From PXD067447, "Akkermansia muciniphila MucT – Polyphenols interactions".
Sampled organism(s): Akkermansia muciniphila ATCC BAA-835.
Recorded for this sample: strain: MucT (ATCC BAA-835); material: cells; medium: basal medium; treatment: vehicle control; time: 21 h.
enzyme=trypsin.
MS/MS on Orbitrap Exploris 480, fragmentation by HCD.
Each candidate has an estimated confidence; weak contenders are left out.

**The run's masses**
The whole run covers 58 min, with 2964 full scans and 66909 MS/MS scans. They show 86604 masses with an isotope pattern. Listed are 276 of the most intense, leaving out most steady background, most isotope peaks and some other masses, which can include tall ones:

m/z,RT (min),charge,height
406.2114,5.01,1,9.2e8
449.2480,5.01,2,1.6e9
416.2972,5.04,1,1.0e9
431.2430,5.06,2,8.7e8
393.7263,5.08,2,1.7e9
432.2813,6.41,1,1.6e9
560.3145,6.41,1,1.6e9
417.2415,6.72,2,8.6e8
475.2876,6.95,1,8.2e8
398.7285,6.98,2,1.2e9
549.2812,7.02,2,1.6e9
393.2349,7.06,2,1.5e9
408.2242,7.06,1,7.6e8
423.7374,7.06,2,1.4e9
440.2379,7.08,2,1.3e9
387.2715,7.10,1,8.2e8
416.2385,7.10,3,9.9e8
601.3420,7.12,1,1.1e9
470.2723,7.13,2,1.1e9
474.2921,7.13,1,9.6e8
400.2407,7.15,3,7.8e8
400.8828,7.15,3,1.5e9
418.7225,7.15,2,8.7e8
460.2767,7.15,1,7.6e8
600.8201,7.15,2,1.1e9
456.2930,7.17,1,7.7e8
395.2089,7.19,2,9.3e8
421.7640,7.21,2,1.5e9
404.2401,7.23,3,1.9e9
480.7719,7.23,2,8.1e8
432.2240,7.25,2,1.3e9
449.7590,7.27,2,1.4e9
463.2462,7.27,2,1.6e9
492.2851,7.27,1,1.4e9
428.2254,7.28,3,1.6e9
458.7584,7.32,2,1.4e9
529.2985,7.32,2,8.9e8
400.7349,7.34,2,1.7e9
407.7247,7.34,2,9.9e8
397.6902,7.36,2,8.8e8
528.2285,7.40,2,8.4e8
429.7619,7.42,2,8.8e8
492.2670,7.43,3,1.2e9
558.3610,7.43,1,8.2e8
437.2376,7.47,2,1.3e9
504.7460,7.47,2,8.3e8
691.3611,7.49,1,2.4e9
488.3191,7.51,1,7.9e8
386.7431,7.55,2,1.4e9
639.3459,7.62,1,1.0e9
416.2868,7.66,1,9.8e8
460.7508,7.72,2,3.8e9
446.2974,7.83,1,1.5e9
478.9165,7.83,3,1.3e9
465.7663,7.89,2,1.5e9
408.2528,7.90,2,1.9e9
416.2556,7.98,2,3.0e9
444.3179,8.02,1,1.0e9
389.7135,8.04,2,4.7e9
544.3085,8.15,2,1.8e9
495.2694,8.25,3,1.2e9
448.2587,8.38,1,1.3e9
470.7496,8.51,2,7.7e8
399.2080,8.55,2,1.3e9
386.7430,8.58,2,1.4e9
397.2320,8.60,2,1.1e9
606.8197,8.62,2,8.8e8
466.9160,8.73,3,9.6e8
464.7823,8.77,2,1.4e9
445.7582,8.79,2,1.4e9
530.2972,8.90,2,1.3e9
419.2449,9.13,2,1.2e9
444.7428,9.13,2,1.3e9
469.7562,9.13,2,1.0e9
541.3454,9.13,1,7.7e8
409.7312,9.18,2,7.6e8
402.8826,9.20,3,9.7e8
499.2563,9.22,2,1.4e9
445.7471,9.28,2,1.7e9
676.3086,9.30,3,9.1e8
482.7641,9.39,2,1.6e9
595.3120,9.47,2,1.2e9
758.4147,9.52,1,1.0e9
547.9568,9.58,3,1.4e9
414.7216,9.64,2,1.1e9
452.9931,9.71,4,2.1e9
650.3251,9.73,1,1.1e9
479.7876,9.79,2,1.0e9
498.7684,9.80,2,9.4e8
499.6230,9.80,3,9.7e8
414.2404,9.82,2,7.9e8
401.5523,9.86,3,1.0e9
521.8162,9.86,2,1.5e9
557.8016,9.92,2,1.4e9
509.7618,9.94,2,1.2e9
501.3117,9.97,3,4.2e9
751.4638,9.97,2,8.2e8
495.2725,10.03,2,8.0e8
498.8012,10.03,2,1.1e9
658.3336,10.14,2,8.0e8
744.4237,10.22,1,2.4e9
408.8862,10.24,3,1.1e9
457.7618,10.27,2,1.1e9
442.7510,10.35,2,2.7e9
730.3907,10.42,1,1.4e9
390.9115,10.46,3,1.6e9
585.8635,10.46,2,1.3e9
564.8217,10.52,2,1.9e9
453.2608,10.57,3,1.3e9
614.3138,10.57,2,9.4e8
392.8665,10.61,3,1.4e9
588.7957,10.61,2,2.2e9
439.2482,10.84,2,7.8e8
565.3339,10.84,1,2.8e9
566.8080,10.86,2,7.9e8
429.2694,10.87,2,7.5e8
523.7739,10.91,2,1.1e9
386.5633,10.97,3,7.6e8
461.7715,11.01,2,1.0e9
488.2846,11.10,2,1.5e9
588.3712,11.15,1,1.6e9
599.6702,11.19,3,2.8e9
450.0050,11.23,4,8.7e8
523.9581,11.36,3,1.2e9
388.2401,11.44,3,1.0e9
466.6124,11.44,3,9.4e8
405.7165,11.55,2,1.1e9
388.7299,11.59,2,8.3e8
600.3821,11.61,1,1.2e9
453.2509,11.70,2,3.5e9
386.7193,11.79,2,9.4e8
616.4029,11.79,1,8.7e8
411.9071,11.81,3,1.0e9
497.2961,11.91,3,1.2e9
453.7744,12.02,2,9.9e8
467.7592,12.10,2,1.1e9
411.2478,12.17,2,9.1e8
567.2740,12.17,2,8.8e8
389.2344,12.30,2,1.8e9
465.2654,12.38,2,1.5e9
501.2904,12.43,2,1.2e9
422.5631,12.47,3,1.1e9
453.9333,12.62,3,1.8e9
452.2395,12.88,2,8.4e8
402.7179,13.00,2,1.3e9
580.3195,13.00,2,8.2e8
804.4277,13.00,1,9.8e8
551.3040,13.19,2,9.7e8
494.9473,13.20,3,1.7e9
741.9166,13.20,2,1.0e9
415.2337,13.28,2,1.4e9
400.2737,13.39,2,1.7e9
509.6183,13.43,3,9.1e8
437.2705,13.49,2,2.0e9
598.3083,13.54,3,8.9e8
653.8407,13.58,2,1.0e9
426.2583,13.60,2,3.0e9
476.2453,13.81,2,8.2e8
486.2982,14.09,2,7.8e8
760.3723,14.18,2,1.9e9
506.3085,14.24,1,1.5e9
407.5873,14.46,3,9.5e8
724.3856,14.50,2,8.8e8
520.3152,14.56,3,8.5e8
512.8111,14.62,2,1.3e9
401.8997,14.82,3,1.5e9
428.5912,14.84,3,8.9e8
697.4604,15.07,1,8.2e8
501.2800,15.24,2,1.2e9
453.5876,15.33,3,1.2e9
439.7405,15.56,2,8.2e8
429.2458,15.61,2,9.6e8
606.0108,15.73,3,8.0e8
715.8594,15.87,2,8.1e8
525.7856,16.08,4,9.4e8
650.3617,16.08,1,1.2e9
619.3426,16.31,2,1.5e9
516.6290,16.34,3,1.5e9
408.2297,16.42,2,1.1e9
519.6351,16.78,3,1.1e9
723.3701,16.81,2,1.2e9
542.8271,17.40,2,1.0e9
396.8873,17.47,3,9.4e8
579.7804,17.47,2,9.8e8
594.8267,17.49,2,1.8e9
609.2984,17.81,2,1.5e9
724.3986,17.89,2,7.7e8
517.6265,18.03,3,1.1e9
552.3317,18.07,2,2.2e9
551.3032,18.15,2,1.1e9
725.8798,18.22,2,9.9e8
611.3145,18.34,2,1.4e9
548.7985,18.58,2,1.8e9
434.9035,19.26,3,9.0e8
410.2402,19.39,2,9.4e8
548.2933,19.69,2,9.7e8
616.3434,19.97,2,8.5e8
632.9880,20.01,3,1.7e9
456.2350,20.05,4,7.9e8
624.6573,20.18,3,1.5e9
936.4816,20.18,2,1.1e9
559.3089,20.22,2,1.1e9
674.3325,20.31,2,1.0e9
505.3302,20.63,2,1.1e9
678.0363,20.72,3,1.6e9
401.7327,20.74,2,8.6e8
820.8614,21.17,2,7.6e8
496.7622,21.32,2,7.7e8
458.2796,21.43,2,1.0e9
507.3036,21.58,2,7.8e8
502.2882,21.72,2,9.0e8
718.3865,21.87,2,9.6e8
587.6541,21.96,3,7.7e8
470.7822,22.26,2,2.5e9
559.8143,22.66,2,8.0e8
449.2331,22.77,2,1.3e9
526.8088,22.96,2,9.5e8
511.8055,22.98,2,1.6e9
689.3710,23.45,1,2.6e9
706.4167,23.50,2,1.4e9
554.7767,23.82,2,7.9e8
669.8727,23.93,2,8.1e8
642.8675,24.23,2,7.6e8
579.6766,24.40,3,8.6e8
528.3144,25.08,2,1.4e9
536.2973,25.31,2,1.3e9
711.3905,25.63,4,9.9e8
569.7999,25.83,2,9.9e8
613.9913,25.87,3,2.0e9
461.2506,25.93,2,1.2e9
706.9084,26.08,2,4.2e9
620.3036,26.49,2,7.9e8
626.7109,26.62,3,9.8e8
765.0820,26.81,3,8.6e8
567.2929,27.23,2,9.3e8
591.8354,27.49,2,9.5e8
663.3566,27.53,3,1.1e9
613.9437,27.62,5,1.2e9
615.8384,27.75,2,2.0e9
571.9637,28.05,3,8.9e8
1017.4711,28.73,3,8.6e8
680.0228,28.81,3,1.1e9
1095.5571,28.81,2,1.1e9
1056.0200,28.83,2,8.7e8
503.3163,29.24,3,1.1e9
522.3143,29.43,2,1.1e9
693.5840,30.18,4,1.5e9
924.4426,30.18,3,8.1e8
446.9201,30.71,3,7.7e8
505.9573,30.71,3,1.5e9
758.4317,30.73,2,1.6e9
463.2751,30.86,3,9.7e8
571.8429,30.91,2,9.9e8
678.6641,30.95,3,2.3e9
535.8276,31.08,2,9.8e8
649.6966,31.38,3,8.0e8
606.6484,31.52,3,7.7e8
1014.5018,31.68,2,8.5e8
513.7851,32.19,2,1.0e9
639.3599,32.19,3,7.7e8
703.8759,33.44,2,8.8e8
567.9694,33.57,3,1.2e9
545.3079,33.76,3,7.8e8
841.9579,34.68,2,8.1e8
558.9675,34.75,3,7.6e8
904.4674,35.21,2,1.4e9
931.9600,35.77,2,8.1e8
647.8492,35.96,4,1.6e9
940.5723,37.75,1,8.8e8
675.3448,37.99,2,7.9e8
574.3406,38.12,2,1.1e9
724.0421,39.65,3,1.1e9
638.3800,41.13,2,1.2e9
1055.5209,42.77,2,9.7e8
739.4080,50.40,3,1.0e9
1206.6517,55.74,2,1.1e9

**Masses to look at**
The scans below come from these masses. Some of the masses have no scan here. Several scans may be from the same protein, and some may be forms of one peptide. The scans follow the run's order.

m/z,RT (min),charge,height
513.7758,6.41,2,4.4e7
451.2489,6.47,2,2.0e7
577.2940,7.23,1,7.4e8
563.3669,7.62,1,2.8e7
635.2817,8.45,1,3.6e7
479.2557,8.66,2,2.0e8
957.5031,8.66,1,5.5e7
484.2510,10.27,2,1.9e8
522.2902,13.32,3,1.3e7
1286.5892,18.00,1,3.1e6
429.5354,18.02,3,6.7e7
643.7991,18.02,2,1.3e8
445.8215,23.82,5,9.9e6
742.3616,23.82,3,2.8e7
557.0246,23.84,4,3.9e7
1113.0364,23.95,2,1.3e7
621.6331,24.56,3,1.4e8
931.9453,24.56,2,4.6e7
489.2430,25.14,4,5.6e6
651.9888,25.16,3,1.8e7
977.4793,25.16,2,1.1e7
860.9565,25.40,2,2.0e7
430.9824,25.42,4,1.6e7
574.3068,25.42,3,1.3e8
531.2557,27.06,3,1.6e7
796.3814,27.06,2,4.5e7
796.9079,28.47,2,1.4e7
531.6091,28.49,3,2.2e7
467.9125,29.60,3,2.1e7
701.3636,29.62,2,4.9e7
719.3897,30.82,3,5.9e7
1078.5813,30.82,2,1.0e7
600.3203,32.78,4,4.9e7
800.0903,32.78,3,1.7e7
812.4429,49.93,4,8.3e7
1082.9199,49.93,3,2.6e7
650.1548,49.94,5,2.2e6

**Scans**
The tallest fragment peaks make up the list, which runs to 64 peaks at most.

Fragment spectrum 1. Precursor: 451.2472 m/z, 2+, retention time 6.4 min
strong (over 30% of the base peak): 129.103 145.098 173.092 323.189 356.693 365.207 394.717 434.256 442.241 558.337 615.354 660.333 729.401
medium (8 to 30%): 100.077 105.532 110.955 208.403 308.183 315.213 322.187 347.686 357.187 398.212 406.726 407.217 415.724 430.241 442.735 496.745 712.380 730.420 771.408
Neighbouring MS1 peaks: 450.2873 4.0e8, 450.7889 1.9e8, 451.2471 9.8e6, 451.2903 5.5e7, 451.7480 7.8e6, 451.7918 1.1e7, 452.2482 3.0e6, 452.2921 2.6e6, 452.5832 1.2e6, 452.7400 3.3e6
Peak identities: y5 = 558.337; y6 +G = 615.354; y6 2+ = 308.183; y7 +N = 729.401; y7 2+ = 365.207; y8 2+ +T = 415.724; b2 +AT = 173.092; y1-H2O = 129.103; y7-NH3 = 712.380; y7-NH3 2+ = 356.693; y8-H2O 2+ = 406.726; y8-NH3 2+ = 407.217; a2 = 145.098; prec-H2O 2+ = 442.241; prec-NH3 2+ = 442.735
Match: ATNGPASRK
Est. probability: 0.99

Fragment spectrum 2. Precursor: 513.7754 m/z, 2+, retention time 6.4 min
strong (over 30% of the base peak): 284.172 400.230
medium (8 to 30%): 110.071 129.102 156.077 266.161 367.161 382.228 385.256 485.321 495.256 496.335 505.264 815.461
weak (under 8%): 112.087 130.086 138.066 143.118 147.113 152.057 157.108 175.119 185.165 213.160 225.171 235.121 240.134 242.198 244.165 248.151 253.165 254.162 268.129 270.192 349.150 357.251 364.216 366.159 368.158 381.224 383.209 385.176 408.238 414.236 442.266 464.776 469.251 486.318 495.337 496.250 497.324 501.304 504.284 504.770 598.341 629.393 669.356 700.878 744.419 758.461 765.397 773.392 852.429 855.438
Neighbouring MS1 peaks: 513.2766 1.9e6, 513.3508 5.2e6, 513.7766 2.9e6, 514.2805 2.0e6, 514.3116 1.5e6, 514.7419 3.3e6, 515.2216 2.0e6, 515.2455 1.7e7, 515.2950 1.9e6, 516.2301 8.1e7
Peak identities: y1 +R = 175.119; y8 = 773.392; b2 +PR = 254.162; b8 = 765.397; b8 2+ = 383.209; b9 +S = 852.429; y1-H2O = 157.108; y5-H2O = 469.251; b4-H2O = 408.238; prec-H2O 2+ = 504.770; prec-NH3 2+ = 505.264; immonium R-NH3 = 112.087
Match: PRATNGPASR
Est. probability: 0.90

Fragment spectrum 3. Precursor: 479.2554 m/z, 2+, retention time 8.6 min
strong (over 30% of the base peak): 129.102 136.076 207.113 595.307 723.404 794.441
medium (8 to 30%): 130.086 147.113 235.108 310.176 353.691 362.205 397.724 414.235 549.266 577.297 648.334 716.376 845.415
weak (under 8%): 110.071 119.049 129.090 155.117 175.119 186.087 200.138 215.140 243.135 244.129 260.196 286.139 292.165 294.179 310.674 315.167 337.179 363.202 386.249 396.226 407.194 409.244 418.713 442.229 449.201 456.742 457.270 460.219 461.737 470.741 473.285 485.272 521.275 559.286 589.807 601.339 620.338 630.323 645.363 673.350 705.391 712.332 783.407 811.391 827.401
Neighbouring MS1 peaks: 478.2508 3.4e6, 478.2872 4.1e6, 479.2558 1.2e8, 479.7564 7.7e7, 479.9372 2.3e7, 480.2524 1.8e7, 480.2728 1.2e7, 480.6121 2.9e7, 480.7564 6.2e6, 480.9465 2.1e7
Peak identities: y1 +K = 147.113; y2 +Y = 310.176; y3 +V = 409.244; y5 +DA = 595.307; y6 +K = 723.404; y6 2+ = 362.205; y7 +A = 794.441; y7 2+ = 397.724; b2 +YA = 235.108; b3 +K = 363.202; b5 +DA = 549.266; b6 +V = 648.334; b7 +Y = 811.391; y1-H2O = 129.102; y1-NH3 = 130.086; y2-H2O = 292.165; y5-H2O = 577.297; y6-H2O = 705.391; y6-NH3 2+ = 353.691; b4-H2O = 460.219; b6-H2O = 630.323; a2 = 207.113; a5 = 521.275; a6 = 620.338; a7 = 783.407; prec-NH3 2+ = 470.741; int AK = 200.138; int KD = 244.129; int DAV = 286.139; int AKD = 315.167; int KDAV = 414.235; int DAVY = 449.201; immonium Y = 136.076
Match: YAKDAVYK
Est. probability: 0.99

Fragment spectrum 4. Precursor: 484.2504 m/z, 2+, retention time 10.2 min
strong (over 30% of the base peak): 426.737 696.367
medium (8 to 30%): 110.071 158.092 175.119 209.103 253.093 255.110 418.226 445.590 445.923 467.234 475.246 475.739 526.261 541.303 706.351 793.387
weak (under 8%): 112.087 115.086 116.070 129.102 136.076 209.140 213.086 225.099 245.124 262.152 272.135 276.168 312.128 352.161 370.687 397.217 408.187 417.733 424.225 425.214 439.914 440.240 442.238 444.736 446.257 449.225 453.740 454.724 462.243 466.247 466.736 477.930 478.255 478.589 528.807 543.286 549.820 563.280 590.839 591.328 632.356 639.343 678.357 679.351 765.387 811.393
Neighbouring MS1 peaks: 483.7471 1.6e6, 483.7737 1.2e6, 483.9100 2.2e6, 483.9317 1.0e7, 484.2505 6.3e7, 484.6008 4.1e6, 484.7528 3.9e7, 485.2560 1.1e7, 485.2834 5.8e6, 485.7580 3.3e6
Peak identities: y1 +R = 175.119; y2 +S = 262.152; y3 +Y = 425.214; y4 +T = 526.261; y5 +L = 639.343; y6 +G = 696.367; y7 2+ +R = 426.737; b2 +DR = 272.135; b4 +GL = 442.238; b5 +T = 543.286; b6 +Y = 706.351; b7 +S = 793.387; y1-NH3 = 158.092; y2-NH3 = 245.124; y3-NH3 = 408.187; y6-H2O = 678.357; y7-H2O 2+ = 417.733; y7-NH3 2+ = 418.226; b2-NH3 = 255.110; b3-NH3 = 312.128; b4-H2O = 424.225; a7 = 765.387; prec-H2O 2+ = 475.246; prec-NH3 2+ = 475.739; immonium R-NH3 = 112.087; immonium Y = 136.076
Match: DRGLTYSR
Est. probability: 0.99

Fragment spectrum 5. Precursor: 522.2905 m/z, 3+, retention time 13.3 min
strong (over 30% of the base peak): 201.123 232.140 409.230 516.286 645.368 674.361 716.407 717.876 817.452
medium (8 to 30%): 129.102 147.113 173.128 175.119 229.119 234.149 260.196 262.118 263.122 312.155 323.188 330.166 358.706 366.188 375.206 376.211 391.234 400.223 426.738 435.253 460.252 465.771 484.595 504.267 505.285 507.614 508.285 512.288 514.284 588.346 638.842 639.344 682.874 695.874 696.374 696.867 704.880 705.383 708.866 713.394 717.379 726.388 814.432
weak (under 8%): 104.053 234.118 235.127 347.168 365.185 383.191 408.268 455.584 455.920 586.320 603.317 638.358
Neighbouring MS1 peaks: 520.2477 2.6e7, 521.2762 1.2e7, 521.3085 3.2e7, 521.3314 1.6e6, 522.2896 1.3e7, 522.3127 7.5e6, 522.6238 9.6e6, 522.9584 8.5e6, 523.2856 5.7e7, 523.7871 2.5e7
Compared with scan 4, this peptide measures about 597.36 Da heavier. Recurring here: scan 4's y1, y5, y6 and y7 2+.
Peak identities: y1 +R = 175.119; y5 = 639.344; y6 +G = 696.374; y7 2+ +R = 426.738; y12 2+ = 682.874; y12 3+ = 455.584; y13 2+ +S = 726.388; y13 3+ = 484.595; b2 +IS = 201.123; b7 = 713.394; b8 2+ +R = 435.253; b13 2+ = 695.874; y10-NH3 2+ = 603.317; y11-NH3 2+ = 638.842; y12-NH3 2+ = 674.361; y13-H2O 2+ = 717.379; y13-NH3 2+ = 717.876; a2 = 173.128; prec-H2O 3+ = 516.286; y12 3+ iso1 = 455.920
Match: ISAAVRDRGLTYSR
Est. probability: 0.90
Likely interfering peptide: DITAGKLDGR/2 at m/z 523.29, with b2 = 229.119; y2 = 232.140; b3 = 330.166; y3 = 347.168; y4 = 460.252; b6 = 586.320; y5 = 588.346; y6 = 645.368; y7 = 716.407; b8 = 814.432; y8 = 817.452

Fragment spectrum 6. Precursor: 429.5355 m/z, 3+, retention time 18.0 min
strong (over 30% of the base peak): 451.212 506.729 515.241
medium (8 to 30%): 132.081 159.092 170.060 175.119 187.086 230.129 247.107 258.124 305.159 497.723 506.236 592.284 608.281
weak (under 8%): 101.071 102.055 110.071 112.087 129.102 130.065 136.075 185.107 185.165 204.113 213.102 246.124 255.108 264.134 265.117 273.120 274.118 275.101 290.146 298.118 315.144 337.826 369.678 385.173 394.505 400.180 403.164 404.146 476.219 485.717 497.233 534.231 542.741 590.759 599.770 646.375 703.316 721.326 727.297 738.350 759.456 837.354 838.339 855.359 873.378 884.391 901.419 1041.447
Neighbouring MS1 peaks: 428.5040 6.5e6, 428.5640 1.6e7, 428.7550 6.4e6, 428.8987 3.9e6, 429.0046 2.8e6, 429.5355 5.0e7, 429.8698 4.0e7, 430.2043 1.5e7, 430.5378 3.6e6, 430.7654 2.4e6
Peak identities: y1 +R = 175.119; y2 +D = 290.146; y4 2+ +YR = 305.159; y5 +E = 738.350; y5 2+ = 369.678; y6 +Y = 901.419; y6 2+ = 451.212; y7 2+ +Q = 515.241; y8 2+ +W = 608.281; b2 +AW = 258.124; y2-NH3 = 273.120; y4-NH3 = 592.284; y5-NH3 = 721.326; y6-NH3 = 884.391; y7-H2O 2+ = 506.236; y7-NH3 2+ = 506.729; y8-NH3 2+ = 599.770; a2 = 230.129; int WQ = 315.144; immonium Q = 101.071; immonium E = 102.055; immonium R-NH3 = 112.087; immonium Y = 136.075; immonium W = 159.092
Match: AWQYEYRDR
Est. probability: 0.99

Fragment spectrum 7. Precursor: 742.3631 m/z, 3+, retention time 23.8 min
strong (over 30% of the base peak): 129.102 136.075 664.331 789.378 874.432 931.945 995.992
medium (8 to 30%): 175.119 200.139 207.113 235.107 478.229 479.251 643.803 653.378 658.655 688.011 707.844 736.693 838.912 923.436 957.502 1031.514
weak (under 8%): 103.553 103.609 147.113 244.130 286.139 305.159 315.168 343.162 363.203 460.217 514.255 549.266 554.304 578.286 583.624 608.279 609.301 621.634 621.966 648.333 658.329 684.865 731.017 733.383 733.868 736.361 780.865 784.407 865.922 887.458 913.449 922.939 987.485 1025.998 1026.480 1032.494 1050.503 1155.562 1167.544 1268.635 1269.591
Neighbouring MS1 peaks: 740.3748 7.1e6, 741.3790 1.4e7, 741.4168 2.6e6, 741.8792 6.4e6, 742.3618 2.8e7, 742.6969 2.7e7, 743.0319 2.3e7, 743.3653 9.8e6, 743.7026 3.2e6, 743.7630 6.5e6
Compared with scan 6, the neutral mass is about 938.48 Da heavier. The peaks in common include that scan's y1, y4 2+ and y8 2+. Moved by the same mass, divided by the ion's charge: scan 6's y5 2+ to 838.912 (y12 2+ here).
Peak identities: y1 +R = 175.119; y4 2+ +YRD = 305.159; y8 2+ = 608.279; y9 2+ +A = 643.803; y10 2+ +K = 707.844; y11 2+ +Y = 789.378; y12 2+ +V = 838.912; y13 2+ +A = 874.432; y14 2+ +D = 931.945; y14 3+ = 621.634; y15 2+ +K = 995.992; y15 3+ = 664.331; y16 2+ +A = 1031.514; y16 3+ = 688.011; b2 +YA = 235.107; b3 +K = 363.203; b4 +D = 478.229; b5 +A = 549.266; b6 +V = 648.333; b16 2+ = 1025.998; y11-NH3 2+ = 780.865; y13-NH3 2+ = 865.922; y14-H2O 2+ = 922.939; y14-NH3 2+ = 923.436; y15-NH3 2+ = 987.485; b4-H2O = 460.217; a2 = 207.113; prec-H2O 3+ = 736.361; prec-NH3 3+ = 736.693; int AK = 200.139; int KD = 244.130; int DAV = 286.139; int AKD = 315.168; immonium Y = 136.075; y14 3+ iso1 = 621.966
Match: YAKDAVYKAWQYEYRDR
Est. probability: 0.99

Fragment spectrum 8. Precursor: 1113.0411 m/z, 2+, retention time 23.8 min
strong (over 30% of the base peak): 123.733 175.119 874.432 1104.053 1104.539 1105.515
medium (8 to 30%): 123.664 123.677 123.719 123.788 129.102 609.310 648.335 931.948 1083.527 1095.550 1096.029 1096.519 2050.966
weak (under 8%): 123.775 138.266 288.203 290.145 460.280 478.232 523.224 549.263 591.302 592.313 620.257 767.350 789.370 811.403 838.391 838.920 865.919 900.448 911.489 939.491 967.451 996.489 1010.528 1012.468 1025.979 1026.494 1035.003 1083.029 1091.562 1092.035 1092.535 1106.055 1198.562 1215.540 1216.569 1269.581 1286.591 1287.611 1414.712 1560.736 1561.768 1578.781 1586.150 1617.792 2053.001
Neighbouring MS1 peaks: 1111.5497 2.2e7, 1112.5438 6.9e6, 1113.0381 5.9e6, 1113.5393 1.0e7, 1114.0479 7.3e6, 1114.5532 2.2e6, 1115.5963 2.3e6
Same neutral mass as scan 7, in a different charge state and at about the same time. The peaks in common include that scan's b5, b6, b16 2+, y1, y11 2+, y12 2+, y13 2+ and y14 2+.
Peak identities: y1 +R = 175.119; y2 +D = 290.145; y4 +YR = 609.310; y8 = 1215.540; y9 +A = 1286.591; y10 +K = 1414.712; y11 2+ +Y = 789.370; y12 2+ +V = 838.920; y13 2+ +A = 874.432; y14 2+ +D = 931.948; b4 = 478.232; b5 +A = 549.263; b6 +V = 648.335; b7 +Y = 811.403; b8 +K = 939.491; b9 +A = 1010.528; b16 = 2050.966; b16 2+ = 1025.979; y4-H2O = 591.302; y7-NH3 = 1012.468; y9-NH3 = 1269.581; y11-NH3 = 1560.736; y13-NH3 2+ = 865.919; prec-H2O 2+ = 1104.053; prec-NH3 2+ = 1104.539
Match: YAKDAVYKAWQYEYRDR
Est. probability: 0.99

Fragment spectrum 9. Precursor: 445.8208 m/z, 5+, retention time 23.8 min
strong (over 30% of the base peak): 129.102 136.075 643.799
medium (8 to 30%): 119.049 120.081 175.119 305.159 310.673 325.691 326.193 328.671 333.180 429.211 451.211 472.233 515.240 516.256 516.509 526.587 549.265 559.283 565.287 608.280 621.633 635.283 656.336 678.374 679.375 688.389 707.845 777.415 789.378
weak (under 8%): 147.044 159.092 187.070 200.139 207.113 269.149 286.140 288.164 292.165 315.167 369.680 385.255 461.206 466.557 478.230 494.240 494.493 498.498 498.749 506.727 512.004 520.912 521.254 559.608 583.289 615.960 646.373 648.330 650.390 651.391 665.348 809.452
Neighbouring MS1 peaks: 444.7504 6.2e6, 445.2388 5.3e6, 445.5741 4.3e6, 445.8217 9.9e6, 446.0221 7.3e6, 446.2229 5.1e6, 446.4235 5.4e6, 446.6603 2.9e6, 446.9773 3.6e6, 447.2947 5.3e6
Same neutral mass as scan 8, in a different charge state and at about the same time. The peaks in common include that scan's b4, b5, b6, y1 and y11 2+.
Peak identities: y1 +R = 175.119; y4 2+ +YRD = 305.159; y5 2+ +E = 369.680; y6 2+ +Y = 451.211; y7 2+ +Q = 515.240; y8 2+ +W = 608.280; y9 2+ +A = 643.799; y10 2+ +K = 707.845; y10 3+ = 472.233; y11 2+ +Y = 789.378; y11 3+ = 526.587; y12 3+ +V = 559.608; y13 3+ +A = 583.289; y14 3+ +D = 621.633; b4 = 478.230; b5 +A = 549.265; b6 +V = 648.330; y7-NH3 2+ = 506.727; y9-NH3 2+ = 635.283; b4-NH3 = 461.206; a2 = 207.113; int DA = 187.070; int AK = 200.139; int DAV = 286.140; int YK = 292.165; int AKD = 315.167; immonium Y = 136.075; immonium W = 159.092
Match: YAKDAVYKAWQYEYRDR
Est. probability: 0.99
Likely interfering peptide: FRNFLPPESAR/3 at m/z 445.24, with y5 = 559.283; b4 = 565.287; y6 = 656.336; b5 = 678.374

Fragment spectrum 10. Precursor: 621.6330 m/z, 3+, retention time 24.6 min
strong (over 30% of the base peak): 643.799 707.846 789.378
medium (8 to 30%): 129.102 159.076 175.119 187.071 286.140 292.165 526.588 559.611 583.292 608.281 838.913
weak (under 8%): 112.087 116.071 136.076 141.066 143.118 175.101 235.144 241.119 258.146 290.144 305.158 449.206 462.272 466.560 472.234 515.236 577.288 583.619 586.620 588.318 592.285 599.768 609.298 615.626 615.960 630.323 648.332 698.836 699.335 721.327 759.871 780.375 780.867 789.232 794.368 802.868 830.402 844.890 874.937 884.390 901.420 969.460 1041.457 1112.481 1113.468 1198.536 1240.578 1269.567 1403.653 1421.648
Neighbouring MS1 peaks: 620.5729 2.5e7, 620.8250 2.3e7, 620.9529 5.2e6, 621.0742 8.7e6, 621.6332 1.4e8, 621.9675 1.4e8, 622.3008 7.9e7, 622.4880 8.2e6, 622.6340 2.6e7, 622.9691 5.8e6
Relative to scan 7, this peptide measures about 362.19 Da lighter. The peaks in common include scan 7's y1, y4 2+, y8 2+, y9 2+, y10 2+, y11 2+ and y12 2+. Moved by the same mass, divided by the ion's charge: scan 7's b5 to 187.071 (b2 here), b6 to 286.140 (b3 here), b16 2+ to 844.890 (b13 2+ here).
Peak identities: y1 +R = 175.119; y2 +D = 290.144; y4 2+ +YR = 305.158; y6 +YE = 901.420; y7 2+ +Q = 515.236; y8 2+ +W = 608.281; y9 2+ +A = 643.799; y10 2+ +K = 707.846; y11 2+ +Y = 789.378; y11 3+ = 526.588; y12 2+ +V = 838.913; y12 3+ = 559.611; y13 3+ +A = 583.292; b2 +DA = 187.071; b3 +V = 286.140; b4 +Y = 449.206; b6 +KA = 648.332; b13 2+ = 844.890; y4-NH3 = 592.285; y5-NH3 = 721.327; y6-NH3 = 884.390; y8-NH3 = 1198.536; y8-NH3 2+ = 599.768; y9-NH3 = 1269.567; y10-H2O 2+ = 698.836; y10-NH3 2+ = 699.335; y11-H2O 2+ = 780.375; y11-NH3 2+ = 780.867; y12-NH3 2+ = 830.402; b6-H2O = 630.323; a2 = 159.076; a3 = 258.146; prec-H2O 3+ = 615.626; prec-NH3 3+ = 615.960; int YK = 292.165; int AVYK = 462.272; immonium R-NH3 = 112.087; immonium Y = 136.076
Match: DAVYKAWQYEYRDR
Est. probability: 0.99

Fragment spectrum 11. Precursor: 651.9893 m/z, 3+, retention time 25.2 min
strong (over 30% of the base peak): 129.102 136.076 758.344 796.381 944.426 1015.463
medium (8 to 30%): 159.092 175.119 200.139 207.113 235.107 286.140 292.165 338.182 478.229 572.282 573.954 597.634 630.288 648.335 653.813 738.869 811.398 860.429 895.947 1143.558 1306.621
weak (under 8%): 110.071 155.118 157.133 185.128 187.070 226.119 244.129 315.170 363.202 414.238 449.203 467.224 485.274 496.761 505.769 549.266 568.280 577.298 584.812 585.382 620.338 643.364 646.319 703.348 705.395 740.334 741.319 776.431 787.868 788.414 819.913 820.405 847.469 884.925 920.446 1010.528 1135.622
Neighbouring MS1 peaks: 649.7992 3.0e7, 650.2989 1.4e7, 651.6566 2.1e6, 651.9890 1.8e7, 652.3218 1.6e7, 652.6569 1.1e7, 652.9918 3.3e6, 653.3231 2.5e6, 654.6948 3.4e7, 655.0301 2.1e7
Relative to scan 7, the neutral mass is about 271.12 Da lighter. Shared peaks include that scan's b2, b3, b4, b5, b6 and y1. Moved by the same mass, divided by the ion's charge: that scan's y10 2+ to 572.282 (y8 2+ here), y11 2+ to 653.813 (y9 2+ here), y12 2+ to 703.348 (y10 2+ here), y13 2+ to 738.869 (y11 2+ here), y14 2+ to 796.381 (y12 2+ here).
Peak identities: y1 +R = 175.119; y2 +Y = 338.182; y3 +E = 467.224; y4 +Y = 630.288; y5 +Q = 758.344; y6 +W = 944.426; y7 +A = 1015.463; y8 +K = 1143.558; y8 2+ = 572.282; y9 +Y = 1306.621; y9 2+ = 653.813; y10 2+ +V = 703.348; y11 2+ +A = 738.869; y12 2+ +D = 796.381; y13 2+ +K = 860.429; y13 3+ = 573.954; y14 2+ +A = 895.947; y14 3+ = 597.634; b2 +YA = 235.107; b3 +K = 363.202; b4 +D = 478.229; b5 +A = 549.266; b6 +V = 648.335; b7 +Y = 811.398; b9 +KA = 1010.528; b9 2+ = 505.769; y5-H2O = 740.334; y5-NH3 = 741.319; y12-NH3 2+ = 787.868; b9-H2O 2+ = 496.761; a2 = 207.113; a6 = 620.338; prec-NH3 3+ = 646.319; int DA = 187.070; int AK = 200.139; int KD = 244.129; int DAV = 286.140; int YK = 292.165; int DAVY = 449.203; immonium Y = 136.076; immonium W = 159.092
Match: YAKDAVYKAWQYEYR
Est. probability: 0.99

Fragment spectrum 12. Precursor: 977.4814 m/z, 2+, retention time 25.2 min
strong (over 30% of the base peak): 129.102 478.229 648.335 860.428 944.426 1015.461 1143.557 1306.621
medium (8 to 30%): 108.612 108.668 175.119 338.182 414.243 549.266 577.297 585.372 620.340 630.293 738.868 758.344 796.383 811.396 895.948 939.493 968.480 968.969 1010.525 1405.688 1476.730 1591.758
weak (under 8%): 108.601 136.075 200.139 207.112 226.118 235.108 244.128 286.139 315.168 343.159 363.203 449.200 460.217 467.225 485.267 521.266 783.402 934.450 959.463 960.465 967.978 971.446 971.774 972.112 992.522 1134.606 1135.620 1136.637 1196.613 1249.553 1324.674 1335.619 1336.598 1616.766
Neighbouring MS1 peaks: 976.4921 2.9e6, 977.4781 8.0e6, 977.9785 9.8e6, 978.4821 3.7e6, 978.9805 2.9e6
Same neutral mass as scan 11, at another charge and at about the same time. The peaks in common include scan 11's y6, y7, y8, y9, y11 2+, y12 2+, y13 2+ and y14 2+.
Peak identities: y1 +R = 175.119; y2 +Y = 338.182; y3 +E = 467.225; y4 +Y = 630.293; y5 +Q = 758.344; y6 +W = 944.426; y7 +A = 1015.461; y8 +K = 1143.557; y9 +Y = 1306.621; y10 +V = 1405.688; y11 +A = 1476.730; y11 2+ = 738.868; y12 +D = 1591.758; y12 2+ = 796.383; y13 2+ +K = 860.428; y14 2+ +A = 895.948; b2 +YA = 235.108; b3 +K = 363.203; b4 +D = 478.229; b5 +A = 549.266; b6 +V = 648.335; b7 +Y = 811.396; b8 +K = 939.493; b9 +A = 1010.525; b10 +W = 1196.613; b11 +Q = 1324.674; b13 +YE = 1616.766; b4-H2O = 460.217; b9-H2O = 992.522; a2 = 207.112; a6 = 620.340; a7 = 783.402; prec-H2O 2+ = 968.480; prec-NH3 2+ = 968.969; int AK = 200.139; int KD = 244.128; int DAV = 286.139; int AKD = 315.168; int DAVY = 449.200; immonium Y = 136.075
Match: YAKDAVYKAWQYEYR
Est. probability: 0.99

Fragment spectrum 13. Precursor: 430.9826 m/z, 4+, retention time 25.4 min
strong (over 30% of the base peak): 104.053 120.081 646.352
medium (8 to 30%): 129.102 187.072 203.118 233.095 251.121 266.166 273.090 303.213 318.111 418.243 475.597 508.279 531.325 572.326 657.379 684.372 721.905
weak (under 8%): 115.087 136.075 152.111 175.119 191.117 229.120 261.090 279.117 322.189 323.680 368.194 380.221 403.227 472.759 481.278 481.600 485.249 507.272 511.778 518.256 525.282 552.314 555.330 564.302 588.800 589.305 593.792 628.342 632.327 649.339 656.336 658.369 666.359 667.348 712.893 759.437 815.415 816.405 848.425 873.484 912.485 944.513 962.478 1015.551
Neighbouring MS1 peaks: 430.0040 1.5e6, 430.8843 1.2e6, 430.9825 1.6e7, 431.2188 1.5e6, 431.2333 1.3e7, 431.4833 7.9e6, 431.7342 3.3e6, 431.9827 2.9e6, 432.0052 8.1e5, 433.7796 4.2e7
Peak identities: y2 +RK = 303.213; y2 2+ = 152.111; y3 +D = 418.243; y4 +L = 531.325; y4 2+ = 266.166; y5 +D = 646.352; y5 2+ = 323.680; y6 +I = 759.437; y6 2+ = 380.221; y7 +N = 873.484; y8 +A = 944.513; y8 2+ = 472.759; y9 +A = 1015.551; y9 2+ = 508.279; y10 2+ +K = 572.326; y12 2+ +GL = 657.379; y13 2+ +E = 721.905; y13 3+ = 481.600; y14 3+ +M = 525.282; b2 +FM = 279.117; b8 = 848.425; b9 +N = 962.478; y1-H2O = 129.102; y5-H2O = 628.342; y13-H2O 2+ = 712.893; a2 = 251.121; int EG = 187.072; int ID = 229.120; int ME-CO = 233.095; int ME = 261.090; int MEG = 318.111; immonium M = 104.053; immonium F = 120.081
Match: FMEGLKAANIDLDRK
Est. probability: 0.99

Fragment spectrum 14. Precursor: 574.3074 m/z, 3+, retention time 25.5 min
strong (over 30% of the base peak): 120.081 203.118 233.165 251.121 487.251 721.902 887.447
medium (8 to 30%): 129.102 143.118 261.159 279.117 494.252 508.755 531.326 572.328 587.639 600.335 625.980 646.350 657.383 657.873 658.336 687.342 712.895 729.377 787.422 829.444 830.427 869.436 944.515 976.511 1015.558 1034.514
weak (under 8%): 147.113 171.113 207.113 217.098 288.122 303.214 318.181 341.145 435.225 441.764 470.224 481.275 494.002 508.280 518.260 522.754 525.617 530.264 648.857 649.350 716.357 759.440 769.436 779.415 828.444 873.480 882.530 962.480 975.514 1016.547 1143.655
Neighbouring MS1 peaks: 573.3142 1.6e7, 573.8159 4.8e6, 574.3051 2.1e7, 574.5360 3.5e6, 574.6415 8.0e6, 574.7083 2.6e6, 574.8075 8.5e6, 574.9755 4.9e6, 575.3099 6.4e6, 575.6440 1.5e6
Same neutral mass as scan 13, in a different charge state and at about the same time. Recurring here: scan 13's y6, y7, y8, y9, y9 2+, y10 2+, y12 2+ and y13 2+.
Peak identities: y1 +K = 147.113; y2 +R = 303.214; y4 +LD = 531.326; y5 +D = 646.350; y6 +I = 759.440; y7 +N = 873.480; y8 +A = 944.515; y9 +A = 1015.558; y9 2+ = 508.280; y10 +K = 1143.655; y10 2+ = 572.328; y12 2+ +GL = 657.383; y13 2+ +E = 721.902; y14 2+ +M = 787.422; b2 +FM = 279.117; b9 = 962.480; y1-H2O = 129.102; y13-H2O 2+ = 712.895; b8-H2O = 830.427; a2 = 251.121; immonium F = 120.081
Match: FMEGLKAANIDLDRK
Est. probability: 0.99
Likely interfering peptide: LFGTEIPNEK/2 at m/z 574.30, with b2 = 261.159; b3 = 318.181; y4 = 487.251; y5 = 600.335; y6 = 729.377; y8 = 887.447; y9 = 1034.514

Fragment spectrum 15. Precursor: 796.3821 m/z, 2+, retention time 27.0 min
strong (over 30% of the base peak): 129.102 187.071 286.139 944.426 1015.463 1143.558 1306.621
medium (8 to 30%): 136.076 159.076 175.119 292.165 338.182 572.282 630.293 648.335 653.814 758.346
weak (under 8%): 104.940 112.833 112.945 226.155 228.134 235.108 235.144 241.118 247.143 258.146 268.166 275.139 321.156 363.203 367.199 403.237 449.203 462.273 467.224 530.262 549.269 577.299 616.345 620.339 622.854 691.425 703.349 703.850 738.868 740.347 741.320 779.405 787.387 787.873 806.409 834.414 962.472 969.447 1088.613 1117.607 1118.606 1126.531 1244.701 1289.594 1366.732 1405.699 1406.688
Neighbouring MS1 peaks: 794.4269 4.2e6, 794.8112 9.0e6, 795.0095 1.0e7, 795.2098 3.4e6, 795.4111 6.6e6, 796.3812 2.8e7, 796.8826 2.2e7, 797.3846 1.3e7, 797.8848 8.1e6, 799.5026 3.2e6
Against scan 10, the neutral mass is about 271.13 Da lighter. Recurring here: scan 10's b2, b3, b4, b6 and y1. Moved by the same mass, divided by the ion's charge: scan 10's y6 to 630.293 (y4 here), y10 2+ to 572.282 (y8 2+ here), y11 2+ to 653.814 (y9 2+ here), y12 2+ to 703.349 (y10 2+ here).
Peak identities: y1 +R = 175.119; y2 +Y = 338.182; y3 +E = 467.224; y4 +Y = 630.293; y5 +Q = 758.346; y6 +W = 944.426; y7 +A = 1015.463; y8 +K = 1143.558; y8 2+ = 572.282; y9 +Y = 1306.621; y9 2+ = 653.814; y10 +V = 1405.699; y10 2+ = 703.349; y11 2+ +A = 738.868; b2 +DA = 187.071; b3 +V = 286.139; b4 +Y = 449.203; b5 +K = 577.299; b6 +A = 648.335; b7 +W = 834.414; b8 +Q = 962.472; y2-NH3 = 321.156; y5-NH3 = 741.320; y8-NH3 = 1126.531; y9-NH3 = 1289.594; a2 = 159.076; a3 = 258.146; a6 = 620.339; prec-NH3 2+ = 787.873; int YK = 292.165; int YKA = 363.203; int AVYK = 462.273; immonium Y = 136.076; y10 2+ iso1 = 703.850
Match: DAVYKAWQYEYR
Est. probability: 0.99

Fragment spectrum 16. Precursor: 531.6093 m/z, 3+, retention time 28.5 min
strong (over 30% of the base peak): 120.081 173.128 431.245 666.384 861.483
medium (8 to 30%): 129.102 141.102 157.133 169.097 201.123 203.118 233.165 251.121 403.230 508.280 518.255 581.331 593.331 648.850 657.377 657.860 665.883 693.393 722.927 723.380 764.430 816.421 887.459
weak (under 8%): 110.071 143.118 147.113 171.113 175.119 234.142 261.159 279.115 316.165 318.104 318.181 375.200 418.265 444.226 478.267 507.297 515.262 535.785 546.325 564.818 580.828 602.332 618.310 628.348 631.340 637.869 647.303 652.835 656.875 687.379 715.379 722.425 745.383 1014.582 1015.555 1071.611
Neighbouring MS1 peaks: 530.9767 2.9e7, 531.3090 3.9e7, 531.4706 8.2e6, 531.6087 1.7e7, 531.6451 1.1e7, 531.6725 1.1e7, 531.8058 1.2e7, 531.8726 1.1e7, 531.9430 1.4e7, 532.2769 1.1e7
Relative to scan 14, this peptide measures about 128.09 Da lighter. The peaks in common include that scan's b2. Shifted by that mass: that scan's y2 to 175.119 (y1 here), y4 to 403.230 (y3 here), y5 to 518.255 (y4 here), y6 to 631.340 (y5 here), y7 to 745.383 (y6 here).
Peak identities: y1 +R = 175.119; y3 +LD = 403.230; y4 +D = 518.255; y5 +I = 631.340; y6 +N = 745.383; y7 +A = 816.421; y8 +A = 887.459; y9 +K = 1015.555; y9 2+ = 508.280; y10 2+ +L = 564.818; y11 2+ +G = 593.331; y12 2+ +E = 657.860; y13 2+ +M = 723.380; b2 +FM = 279.115; y12-H2O 2+ = 648.850; a2 = 251.121; immonium F = 120.081
Match: FMEGLKAANIDLDR
Est. probability: 0.99
Likely interfering peptide: SIPAFQALSK/2 at m/z 531.30, with y1 = 147.113; b2 = 201.123; y2 = 234.142; y4 = 418.265; y5 = 546.325; y6 = 693.393; b7 = 715.379; y7 = 764.430; y8 = 861.483

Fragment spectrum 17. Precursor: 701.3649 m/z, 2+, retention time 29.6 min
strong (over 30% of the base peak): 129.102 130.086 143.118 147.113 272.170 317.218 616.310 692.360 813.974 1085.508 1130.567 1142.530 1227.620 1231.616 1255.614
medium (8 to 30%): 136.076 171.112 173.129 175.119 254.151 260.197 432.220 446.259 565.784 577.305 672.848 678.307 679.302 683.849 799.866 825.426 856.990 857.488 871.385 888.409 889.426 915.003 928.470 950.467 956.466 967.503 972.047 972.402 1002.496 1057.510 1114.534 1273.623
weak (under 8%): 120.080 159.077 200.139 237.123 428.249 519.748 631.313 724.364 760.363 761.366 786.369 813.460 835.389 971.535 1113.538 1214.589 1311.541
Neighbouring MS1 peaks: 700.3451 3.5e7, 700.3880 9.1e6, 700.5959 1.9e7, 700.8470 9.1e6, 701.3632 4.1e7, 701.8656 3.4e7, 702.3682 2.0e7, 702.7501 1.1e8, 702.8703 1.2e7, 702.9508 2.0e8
Peak identities: y1 +K = 147.113; y2 +L = 260.197; y3 +G = 317.218; y4 +E = 446.259; y5 +M = 577.305; y6 +F = 724.364; y8 +SR = 967.503; y9 +Y = 1130.567; y9 2+ = 565.784; y10 +T = 1231.616; y10 2+ = 616.310; y11 2+ +L = 672.848; b2 +GL = 171.112; b7 = 825.426; b8 +M = 956.466; b9 +E = 1085.508; b10 +G = 1142.530; b11 +L = 1255.614; y1-H2O = 129.102; y1-NH3 = 130.086; y4-H2O = 428.249; y9-NH3 = 1113.538; y10-NH3 = 1214.589; b3-H2O = 254.151; a2 = 143.118; a8 = 928.470; a9 = 1057.510; a10 = 1114.534; a11 = 1227.620; prec-H2O 2+ = 692.360; immonium F = 120.080; immonium Y = 136.076
Match: GLTYSRFMEGLK
Est. probability: 0.99

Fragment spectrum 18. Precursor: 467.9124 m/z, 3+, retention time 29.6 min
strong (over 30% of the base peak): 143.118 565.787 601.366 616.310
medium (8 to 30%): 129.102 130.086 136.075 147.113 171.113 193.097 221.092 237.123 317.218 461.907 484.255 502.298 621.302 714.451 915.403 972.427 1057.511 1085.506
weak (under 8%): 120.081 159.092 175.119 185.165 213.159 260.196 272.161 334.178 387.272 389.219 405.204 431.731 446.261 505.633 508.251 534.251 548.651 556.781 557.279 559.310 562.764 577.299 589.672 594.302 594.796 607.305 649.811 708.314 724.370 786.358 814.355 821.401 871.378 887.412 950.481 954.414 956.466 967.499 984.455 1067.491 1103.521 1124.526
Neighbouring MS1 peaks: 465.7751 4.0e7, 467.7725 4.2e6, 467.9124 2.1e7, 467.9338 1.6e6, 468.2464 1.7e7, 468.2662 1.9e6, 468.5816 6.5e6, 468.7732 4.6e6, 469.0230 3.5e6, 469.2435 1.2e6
Same neutral mass as scan 17, in a different charge state and at about the same time. Recurring here: scan 17's y2, y3, y4, y5, y6, y8, y9 2+ and y10 2+.
Peak identities: y1 +K = 147.113; y2 +L = 260.196; y3 +G = 317.218; y4 +E = 446.261; y5 +M = 577.299; y6 +F = 724.370; y8 +SR = 967.499; y8 2+ = 484.255; y9 2+ +Y = 565.787; y10 2+ +T = 616.310; b2 +GL = 171.113; b3 +T = 272.161; b8 = 956.466; b9 +E = 1085.506; y1-H2O = 129.102; y1-NH3 = 130.086; y7-H2O 2+ = 431.731; y8-NH3 = 950.481; y9-H2O 2+ = 556.781; y9-NH3 2+ = 557.279; y10-H2O 2+ = 607.305; b9-H2O = 1067.491; b9-H2O 2+ = 534.251; b10-H2O = 1124.526; b10-H2O 2+ = 562.764; a2 = 143.118; a9 = 1057.511; prec-H2O 3+ = 461.907; int TYSR = 508.251; immonium F = 120.081; immonium Y = 136.075
Match: GLTYSRFMEGLK
Est. probability: 0.99
Likely interfering peptide: GYIVDLVR/2 at m/z 467.77, with y1 = 175.119; b2 = 221.092; b3 = 334.178; y3 = 387.272; y4 = 502.298; y5 = 601.366; y6 = 714.451

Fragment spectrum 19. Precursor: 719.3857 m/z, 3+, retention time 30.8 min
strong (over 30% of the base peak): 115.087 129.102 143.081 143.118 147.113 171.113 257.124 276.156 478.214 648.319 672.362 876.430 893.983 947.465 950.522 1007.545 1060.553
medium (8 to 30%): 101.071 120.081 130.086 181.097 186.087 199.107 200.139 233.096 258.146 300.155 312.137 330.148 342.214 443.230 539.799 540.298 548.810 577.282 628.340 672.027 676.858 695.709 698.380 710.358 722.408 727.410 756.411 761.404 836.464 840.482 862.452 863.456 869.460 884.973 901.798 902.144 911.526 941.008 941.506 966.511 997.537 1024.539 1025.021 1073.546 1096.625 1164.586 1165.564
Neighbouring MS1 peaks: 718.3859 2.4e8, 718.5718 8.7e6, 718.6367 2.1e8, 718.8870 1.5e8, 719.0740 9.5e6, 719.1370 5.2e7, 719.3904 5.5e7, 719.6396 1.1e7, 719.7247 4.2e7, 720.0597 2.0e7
Peak identities: y1 +K = 147.113; y2 +E = 276.156; y4 +SD = 478.214; y5 +V = 577.282; y6 +A = 648.319; y7 +L = 761.404; y8 +D = 876.430; y9 +A = 947.465; y10 +L = 1060.553; y13 2+ +RKV = 722.408; y15 2+ +LD = 836.464; y16 2+ +D = 893.983; y17 2+ +I = 950.522; y18 2+ +N = 1007.545; y18 3+ = 672.027; y19 3+ +A = 695.709; b2 +AA = 143.081; b3 +N = 257.124; b9 = 997.537; b10 2+ +V = 548.810; b13 2+ +LAD = 698.380; b18 2+ = 941.008; y1-H2O = 129.102; y1-NH3 = 130.086; y2-H2O = 258.146; y16-H2O 2+ = 884.973; b10-H2O 2+ = 539.799; b10-NH3 2+ = 540.298; a2 = 115.087; int AV-CO = 143.118; int AV = 171.113; int AN = 186.087; int LAD = 300.155; y18 3+ iso1 = 672.362; b18 2+ iso1 = 941.506
Match: AANIDLDRKVLADLAVSDEK
Est. probability: 0.90

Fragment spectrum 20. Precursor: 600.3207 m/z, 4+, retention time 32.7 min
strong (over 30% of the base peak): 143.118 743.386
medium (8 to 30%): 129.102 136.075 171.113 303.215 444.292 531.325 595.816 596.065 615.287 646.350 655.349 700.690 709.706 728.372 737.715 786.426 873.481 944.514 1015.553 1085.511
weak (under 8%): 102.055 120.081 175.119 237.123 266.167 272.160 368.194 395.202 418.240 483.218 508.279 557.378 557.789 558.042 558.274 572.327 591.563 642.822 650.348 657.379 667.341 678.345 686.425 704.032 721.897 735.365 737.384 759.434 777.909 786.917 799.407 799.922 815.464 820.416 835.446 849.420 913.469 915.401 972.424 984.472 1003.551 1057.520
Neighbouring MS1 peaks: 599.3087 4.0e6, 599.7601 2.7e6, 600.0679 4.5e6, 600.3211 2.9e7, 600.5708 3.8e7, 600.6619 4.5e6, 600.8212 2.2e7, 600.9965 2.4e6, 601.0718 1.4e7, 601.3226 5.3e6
Relative to scan 13, this peptide measures about 677.35 Da heavier. The peaks in common include scan 13's y6, y7, y8, y9, y9 2+, y10 2+, y12 2+ and y13 2+.
Peak identities: y2 +RK = 303.215; y3 +D = 418.240; y4 +L = 531.325; y4 2+ = 266.167; y5 +D = 646.350; y6 +I = 759.434; y7 +N = 873.481; y8 +A = 944.514; y9 +A = 1015.553; y9 2+ = 508.279; y10 2+ +K = 572.327; y12 2+ +GL = 657.379; y13 2+ +E = 721.897; y17 3+ = 655.349; y18 3+ +Y = 709.706; y19 3+ +T = 743.386; y19 4+ = 557.789; b2 +GL = 171.113; b3 +T = 272.160; b9 = 1085.511; b15 2+ = 820.416; y1-H2O = 129.102; a2 = 143.118; prec-H2O 4+ = 595.816; prec-NH3 4+ = 596.065; immonium E = 102.055; immonium F = 120.081; immonium Y = 136.075; y19 4+ iso1 = 558.042
Match: GLTYSRFMEGLKAANIDLDRK
Est. probability: 0.99

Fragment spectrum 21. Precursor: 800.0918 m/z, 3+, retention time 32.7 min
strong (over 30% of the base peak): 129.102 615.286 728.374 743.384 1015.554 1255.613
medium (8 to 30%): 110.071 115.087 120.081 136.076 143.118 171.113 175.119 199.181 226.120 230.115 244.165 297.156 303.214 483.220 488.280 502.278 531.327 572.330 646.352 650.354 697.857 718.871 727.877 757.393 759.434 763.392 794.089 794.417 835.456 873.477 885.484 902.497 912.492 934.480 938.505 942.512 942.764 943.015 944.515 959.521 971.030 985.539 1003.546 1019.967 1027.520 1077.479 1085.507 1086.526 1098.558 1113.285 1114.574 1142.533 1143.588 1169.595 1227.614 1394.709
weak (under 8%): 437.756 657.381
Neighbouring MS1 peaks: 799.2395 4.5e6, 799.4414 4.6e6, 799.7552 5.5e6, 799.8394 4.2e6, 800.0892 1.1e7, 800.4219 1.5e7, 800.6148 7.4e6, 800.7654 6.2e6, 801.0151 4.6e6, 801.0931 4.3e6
Same neutral mass as scan 20, in a different charge state and at about the same time. Shared peaks include scan 20's y5, y6, y7, y8, y9, y10 2+, y12 2+ and y19 3+.
Peak identities: y2 +RK = 303.214; y4 +LD = 531.327; y5 +D = 646.352; y6 +I = 759.434; y7 +N = 873.477; y8 +A = 944.515; y9 +A = 1015.554; y10 2+ +K = 572.330; y12 2+ +GL = 657.381; y19 2+ = 1114.574; y19 3+ = 743.384; b2 +GL = 171.113; b9 = 1085.507; b10 +G = 1142.533; b11 +L = 1255.613; b13 2+ +KA = 727.877; b14 2+ +A = 763.392; b17 2+ +NID = 934.480; y1-H2O = 129.102; b13-H2O 2+ = 718.871; a2 = 143.118; a3 = 244.165; a11 = 1227.614; prec-H2O 3+ = 794.089; prec-NH3 3+ = 794.417; immonium F = 120.081; immonium Y = 136.076
Match: GLTYSRFMEGLKAANIDLDRK
Est. probability: 0.99

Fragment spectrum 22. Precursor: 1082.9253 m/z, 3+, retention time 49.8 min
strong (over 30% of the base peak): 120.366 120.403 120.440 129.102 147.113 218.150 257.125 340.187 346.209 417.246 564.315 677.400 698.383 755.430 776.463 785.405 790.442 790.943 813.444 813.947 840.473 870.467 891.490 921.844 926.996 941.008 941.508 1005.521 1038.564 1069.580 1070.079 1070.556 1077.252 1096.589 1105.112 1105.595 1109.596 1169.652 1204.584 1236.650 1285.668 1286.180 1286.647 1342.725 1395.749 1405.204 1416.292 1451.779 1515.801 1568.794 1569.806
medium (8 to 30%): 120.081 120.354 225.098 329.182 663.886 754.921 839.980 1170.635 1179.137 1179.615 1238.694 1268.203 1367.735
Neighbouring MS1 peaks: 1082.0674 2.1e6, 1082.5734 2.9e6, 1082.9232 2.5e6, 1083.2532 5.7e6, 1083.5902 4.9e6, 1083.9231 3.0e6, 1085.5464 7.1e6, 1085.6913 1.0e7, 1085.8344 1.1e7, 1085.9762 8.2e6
Relative to scan 19, the neutral mass is about 1090.62 Da heavier. The peaks in common include that scan's b3, b13 2+, b18 2+ and y1.
Peak identities: y1 +K = 147.113; y2 +A = 218.150; y3 +Q = 346.209; y4 +A = 417.246; y5 +F = 564.315; y6 +I = 677.400; y7 +V = 776.463; y8 +D = 891.490; y9 +F = 1038.564; y10 +A = 1109.596; y14 = 1568.794; b3 +AAN = 257.125; b13 = 1395.749; b13 2+ = 698.383; b14 2+ +L = 754.921; b15 2+ +A = 790.442; b16 2+ +V = 839.980; b18 2+ +SD = 941.008; b19 2+ +E = 1005.521; b20 2+ +K = 1069.580; b21 2+ +A = 1105.112; b24 2+ +FDV = 1285.668; y1-H2O = 129.102; y3-NH3 = 329.182; prec-NH3 3+ = 1077.252; immonium F = 120.081; b15 2+ iso1 = 790.943; b18 2+ iso1 = 941.508; b20 2+ iso1 = 1070.079; b24 2+ iso1 = 1286.180; y14 iso1 = 1569.806
Match: AANIDLDRKVLADLAVSDEKAFDVIFAQAK
Est. probability: 0.90

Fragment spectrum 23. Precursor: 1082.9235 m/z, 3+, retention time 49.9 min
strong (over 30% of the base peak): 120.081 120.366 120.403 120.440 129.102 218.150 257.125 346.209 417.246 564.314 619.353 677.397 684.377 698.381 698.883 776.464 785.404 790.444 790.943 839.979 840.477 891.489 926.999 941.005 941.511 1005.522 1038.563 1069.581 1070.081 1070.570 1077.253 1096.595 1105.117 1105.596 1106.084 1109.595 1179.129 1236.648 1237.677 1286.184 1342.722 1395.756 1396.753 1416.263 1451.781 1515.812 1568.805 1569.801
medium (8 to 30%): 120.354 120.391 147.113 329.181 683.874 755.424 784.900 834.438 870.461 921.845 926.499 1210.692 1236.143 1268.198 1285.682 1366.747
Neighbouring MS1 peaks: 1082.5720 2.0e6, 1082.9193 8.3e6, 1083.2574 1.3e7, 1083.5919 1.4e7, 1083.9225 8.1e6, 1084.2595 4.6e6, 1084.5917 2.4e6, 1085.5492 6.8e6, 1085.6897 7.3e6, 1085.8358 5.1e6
The same precursor as scan 22 and at about the same time. Recurring here: that scan's y4, y5, y6, y7, y8, y9, y10 and y14.
Peak identities: y1 +K = 147.113; y2 +A = 218.150; y3 +Q = 346.209; y4 +A = 417.246; y5 +F = 564.314; y6 +I = 677.397; y7 +V = 776.464; y8 +D = 891.489; y9 +F = 1038.563; y10 +A = 1109.595; y11 +K = 1237.677; y11 2+ = 619.353; y12 +E = 1366.747; y12 2+ = 683.874; y14 +SD = 1568.805; y14 2+ = 784.900; y15 2+ +V = 834.438; y17 2+ +LA = 926.499; b3 +AAN = 257.125; b10 = 1096.595; b13 +LAD = 1395.756; b13 2+ = 698.381; b15 2+ +LA = 790.444; b16 2+ +V = 839.979; b18 2+ +SD = 941.005; b19 2+ +E = 1005.522; b20 2+ +K = 1069.581; b23 2+ +AFD = 1236.143; b24 2+ +V = 1285.682; y1-H2O = 129.102; y3-NH3 = 329.181; prec-NH3 3+ = 1077.253; immonium F = 120.081; y12 2+ iso1 = 684.377; b13 2+ iso1 = 698.883; y14 2+ iso1 = 785.404; b15 2+ iso1 = 790.943; b16 2+ iso1 = 840.477; y17 2+ iso1 = 926.999; b18 2+ iso1 = 941.511; b20 2+ iso1 = 1070.081; b23 2+ iso1 = 1236.648; b13 iso1 = 1396.753; y14 iso1 = 1569.801
Match: AANIDLDRKVLADLAVSDEKAFDVIFAQAK
Est. probability: 0.99

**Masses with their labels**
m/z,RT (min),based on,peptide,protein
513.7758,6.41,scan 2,PRATNGPASR,rplT
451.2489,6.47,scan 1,ATNGPASRK,rplT
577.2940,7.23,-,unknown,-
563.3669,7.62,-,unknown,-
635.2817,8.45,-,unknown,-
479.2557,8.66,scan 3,YAKDAVYK,rplT
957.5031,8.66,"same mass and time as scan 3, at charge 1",YAKDAVYK,rplT
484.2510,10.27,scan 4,DRGLTYSR,rplT
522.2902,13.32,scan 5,ISAAVRDRGLTYSR,rplT
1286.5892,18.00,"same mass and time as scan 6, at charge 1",AWQYEYRDR,rplT
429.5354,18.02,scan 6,AWQYEYRDR,rplT
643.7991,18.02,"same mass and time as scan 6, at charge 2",AWQYEYRDR,rplT
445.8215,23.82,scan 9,YAKDAVYKAWQYEYRDR,rplT
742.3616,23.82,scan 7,YAKDAVYKAWQYEYRDR,rplT
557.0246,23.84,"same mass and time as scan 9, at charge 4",YAKDAVYKAWQYEYRDR,rplT
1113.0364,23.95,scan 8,YAKDAVYKAWQYEYRDR,rplT
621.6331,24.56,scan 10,DAVYKAWQYEYRDR,rplT
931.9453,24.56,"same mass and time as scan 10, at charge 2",DAVYKAWQYEYRDR,rplT
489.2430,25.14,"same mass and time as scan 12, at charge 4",YAKDAVYKAWQYEYR,rplT
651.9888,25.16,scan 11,YAKDAVYKAWQYEYR,rplT
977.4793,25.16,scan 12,YAKDAVYKAWQYEYR,rplT
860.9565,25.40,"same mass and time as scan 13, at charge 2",FMEGLKAANIDLDRK,rplT
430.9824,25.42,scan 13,FMEGLKAANIDLDRK,rplT
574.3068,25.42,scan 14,FMEGLKAANIDLDRK,rplT
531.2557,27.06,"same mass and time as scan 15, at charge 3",DAVYKAWQYEYR,rplT
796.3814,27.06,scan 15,DAVYKAWQYEYR,rplT
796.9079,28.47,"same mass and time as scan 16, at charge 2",FMEGLKAANIDLDR,rplT
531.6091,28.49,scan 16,FMEGLKAANIDLDR,rplT
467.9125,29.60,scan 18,GLTYSRFMEGLK,rplT
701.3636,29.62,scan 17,GLTYSRFMEGLK,rplT
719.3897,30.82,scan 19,AANIDLDRKVLADLAVSDEK,rplT
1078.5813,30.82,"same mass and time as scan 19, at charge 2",AANIDLDRKVLADLAVSDEK,rplT
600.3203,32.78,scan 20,GLTYSRFMEGLKAANIDLDRK,rplT
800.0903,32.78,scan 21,GLTYSRFMEGLKAANIDLDRK,rplT
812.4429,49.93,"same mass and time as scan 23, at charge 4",AANIDLDRKVLADLAVSDEKAFDVIFAQAK,rplT
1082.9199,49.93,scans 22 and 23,AANIDLDRKVLADLAVSDEKAFDVIFAQAK,rplT
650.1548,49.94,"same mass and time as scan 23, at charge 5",AANIDLDRKVLADLAVSDEKAFDVIFAQAK,rplT

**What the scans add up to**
- Scans 1, 2, 3, 4, 5, 6, 7, 8, 9, 10, 11, 12, 13, 14, 15, 16, 17, 18, 19, 20, 21, 22 and 23: 16 peptides of Large ribosomal subunit protein bL20 (rplT, B2ULJ1). These scans cover residues 2-12, 34-50 and 65-114 of its 127 residues.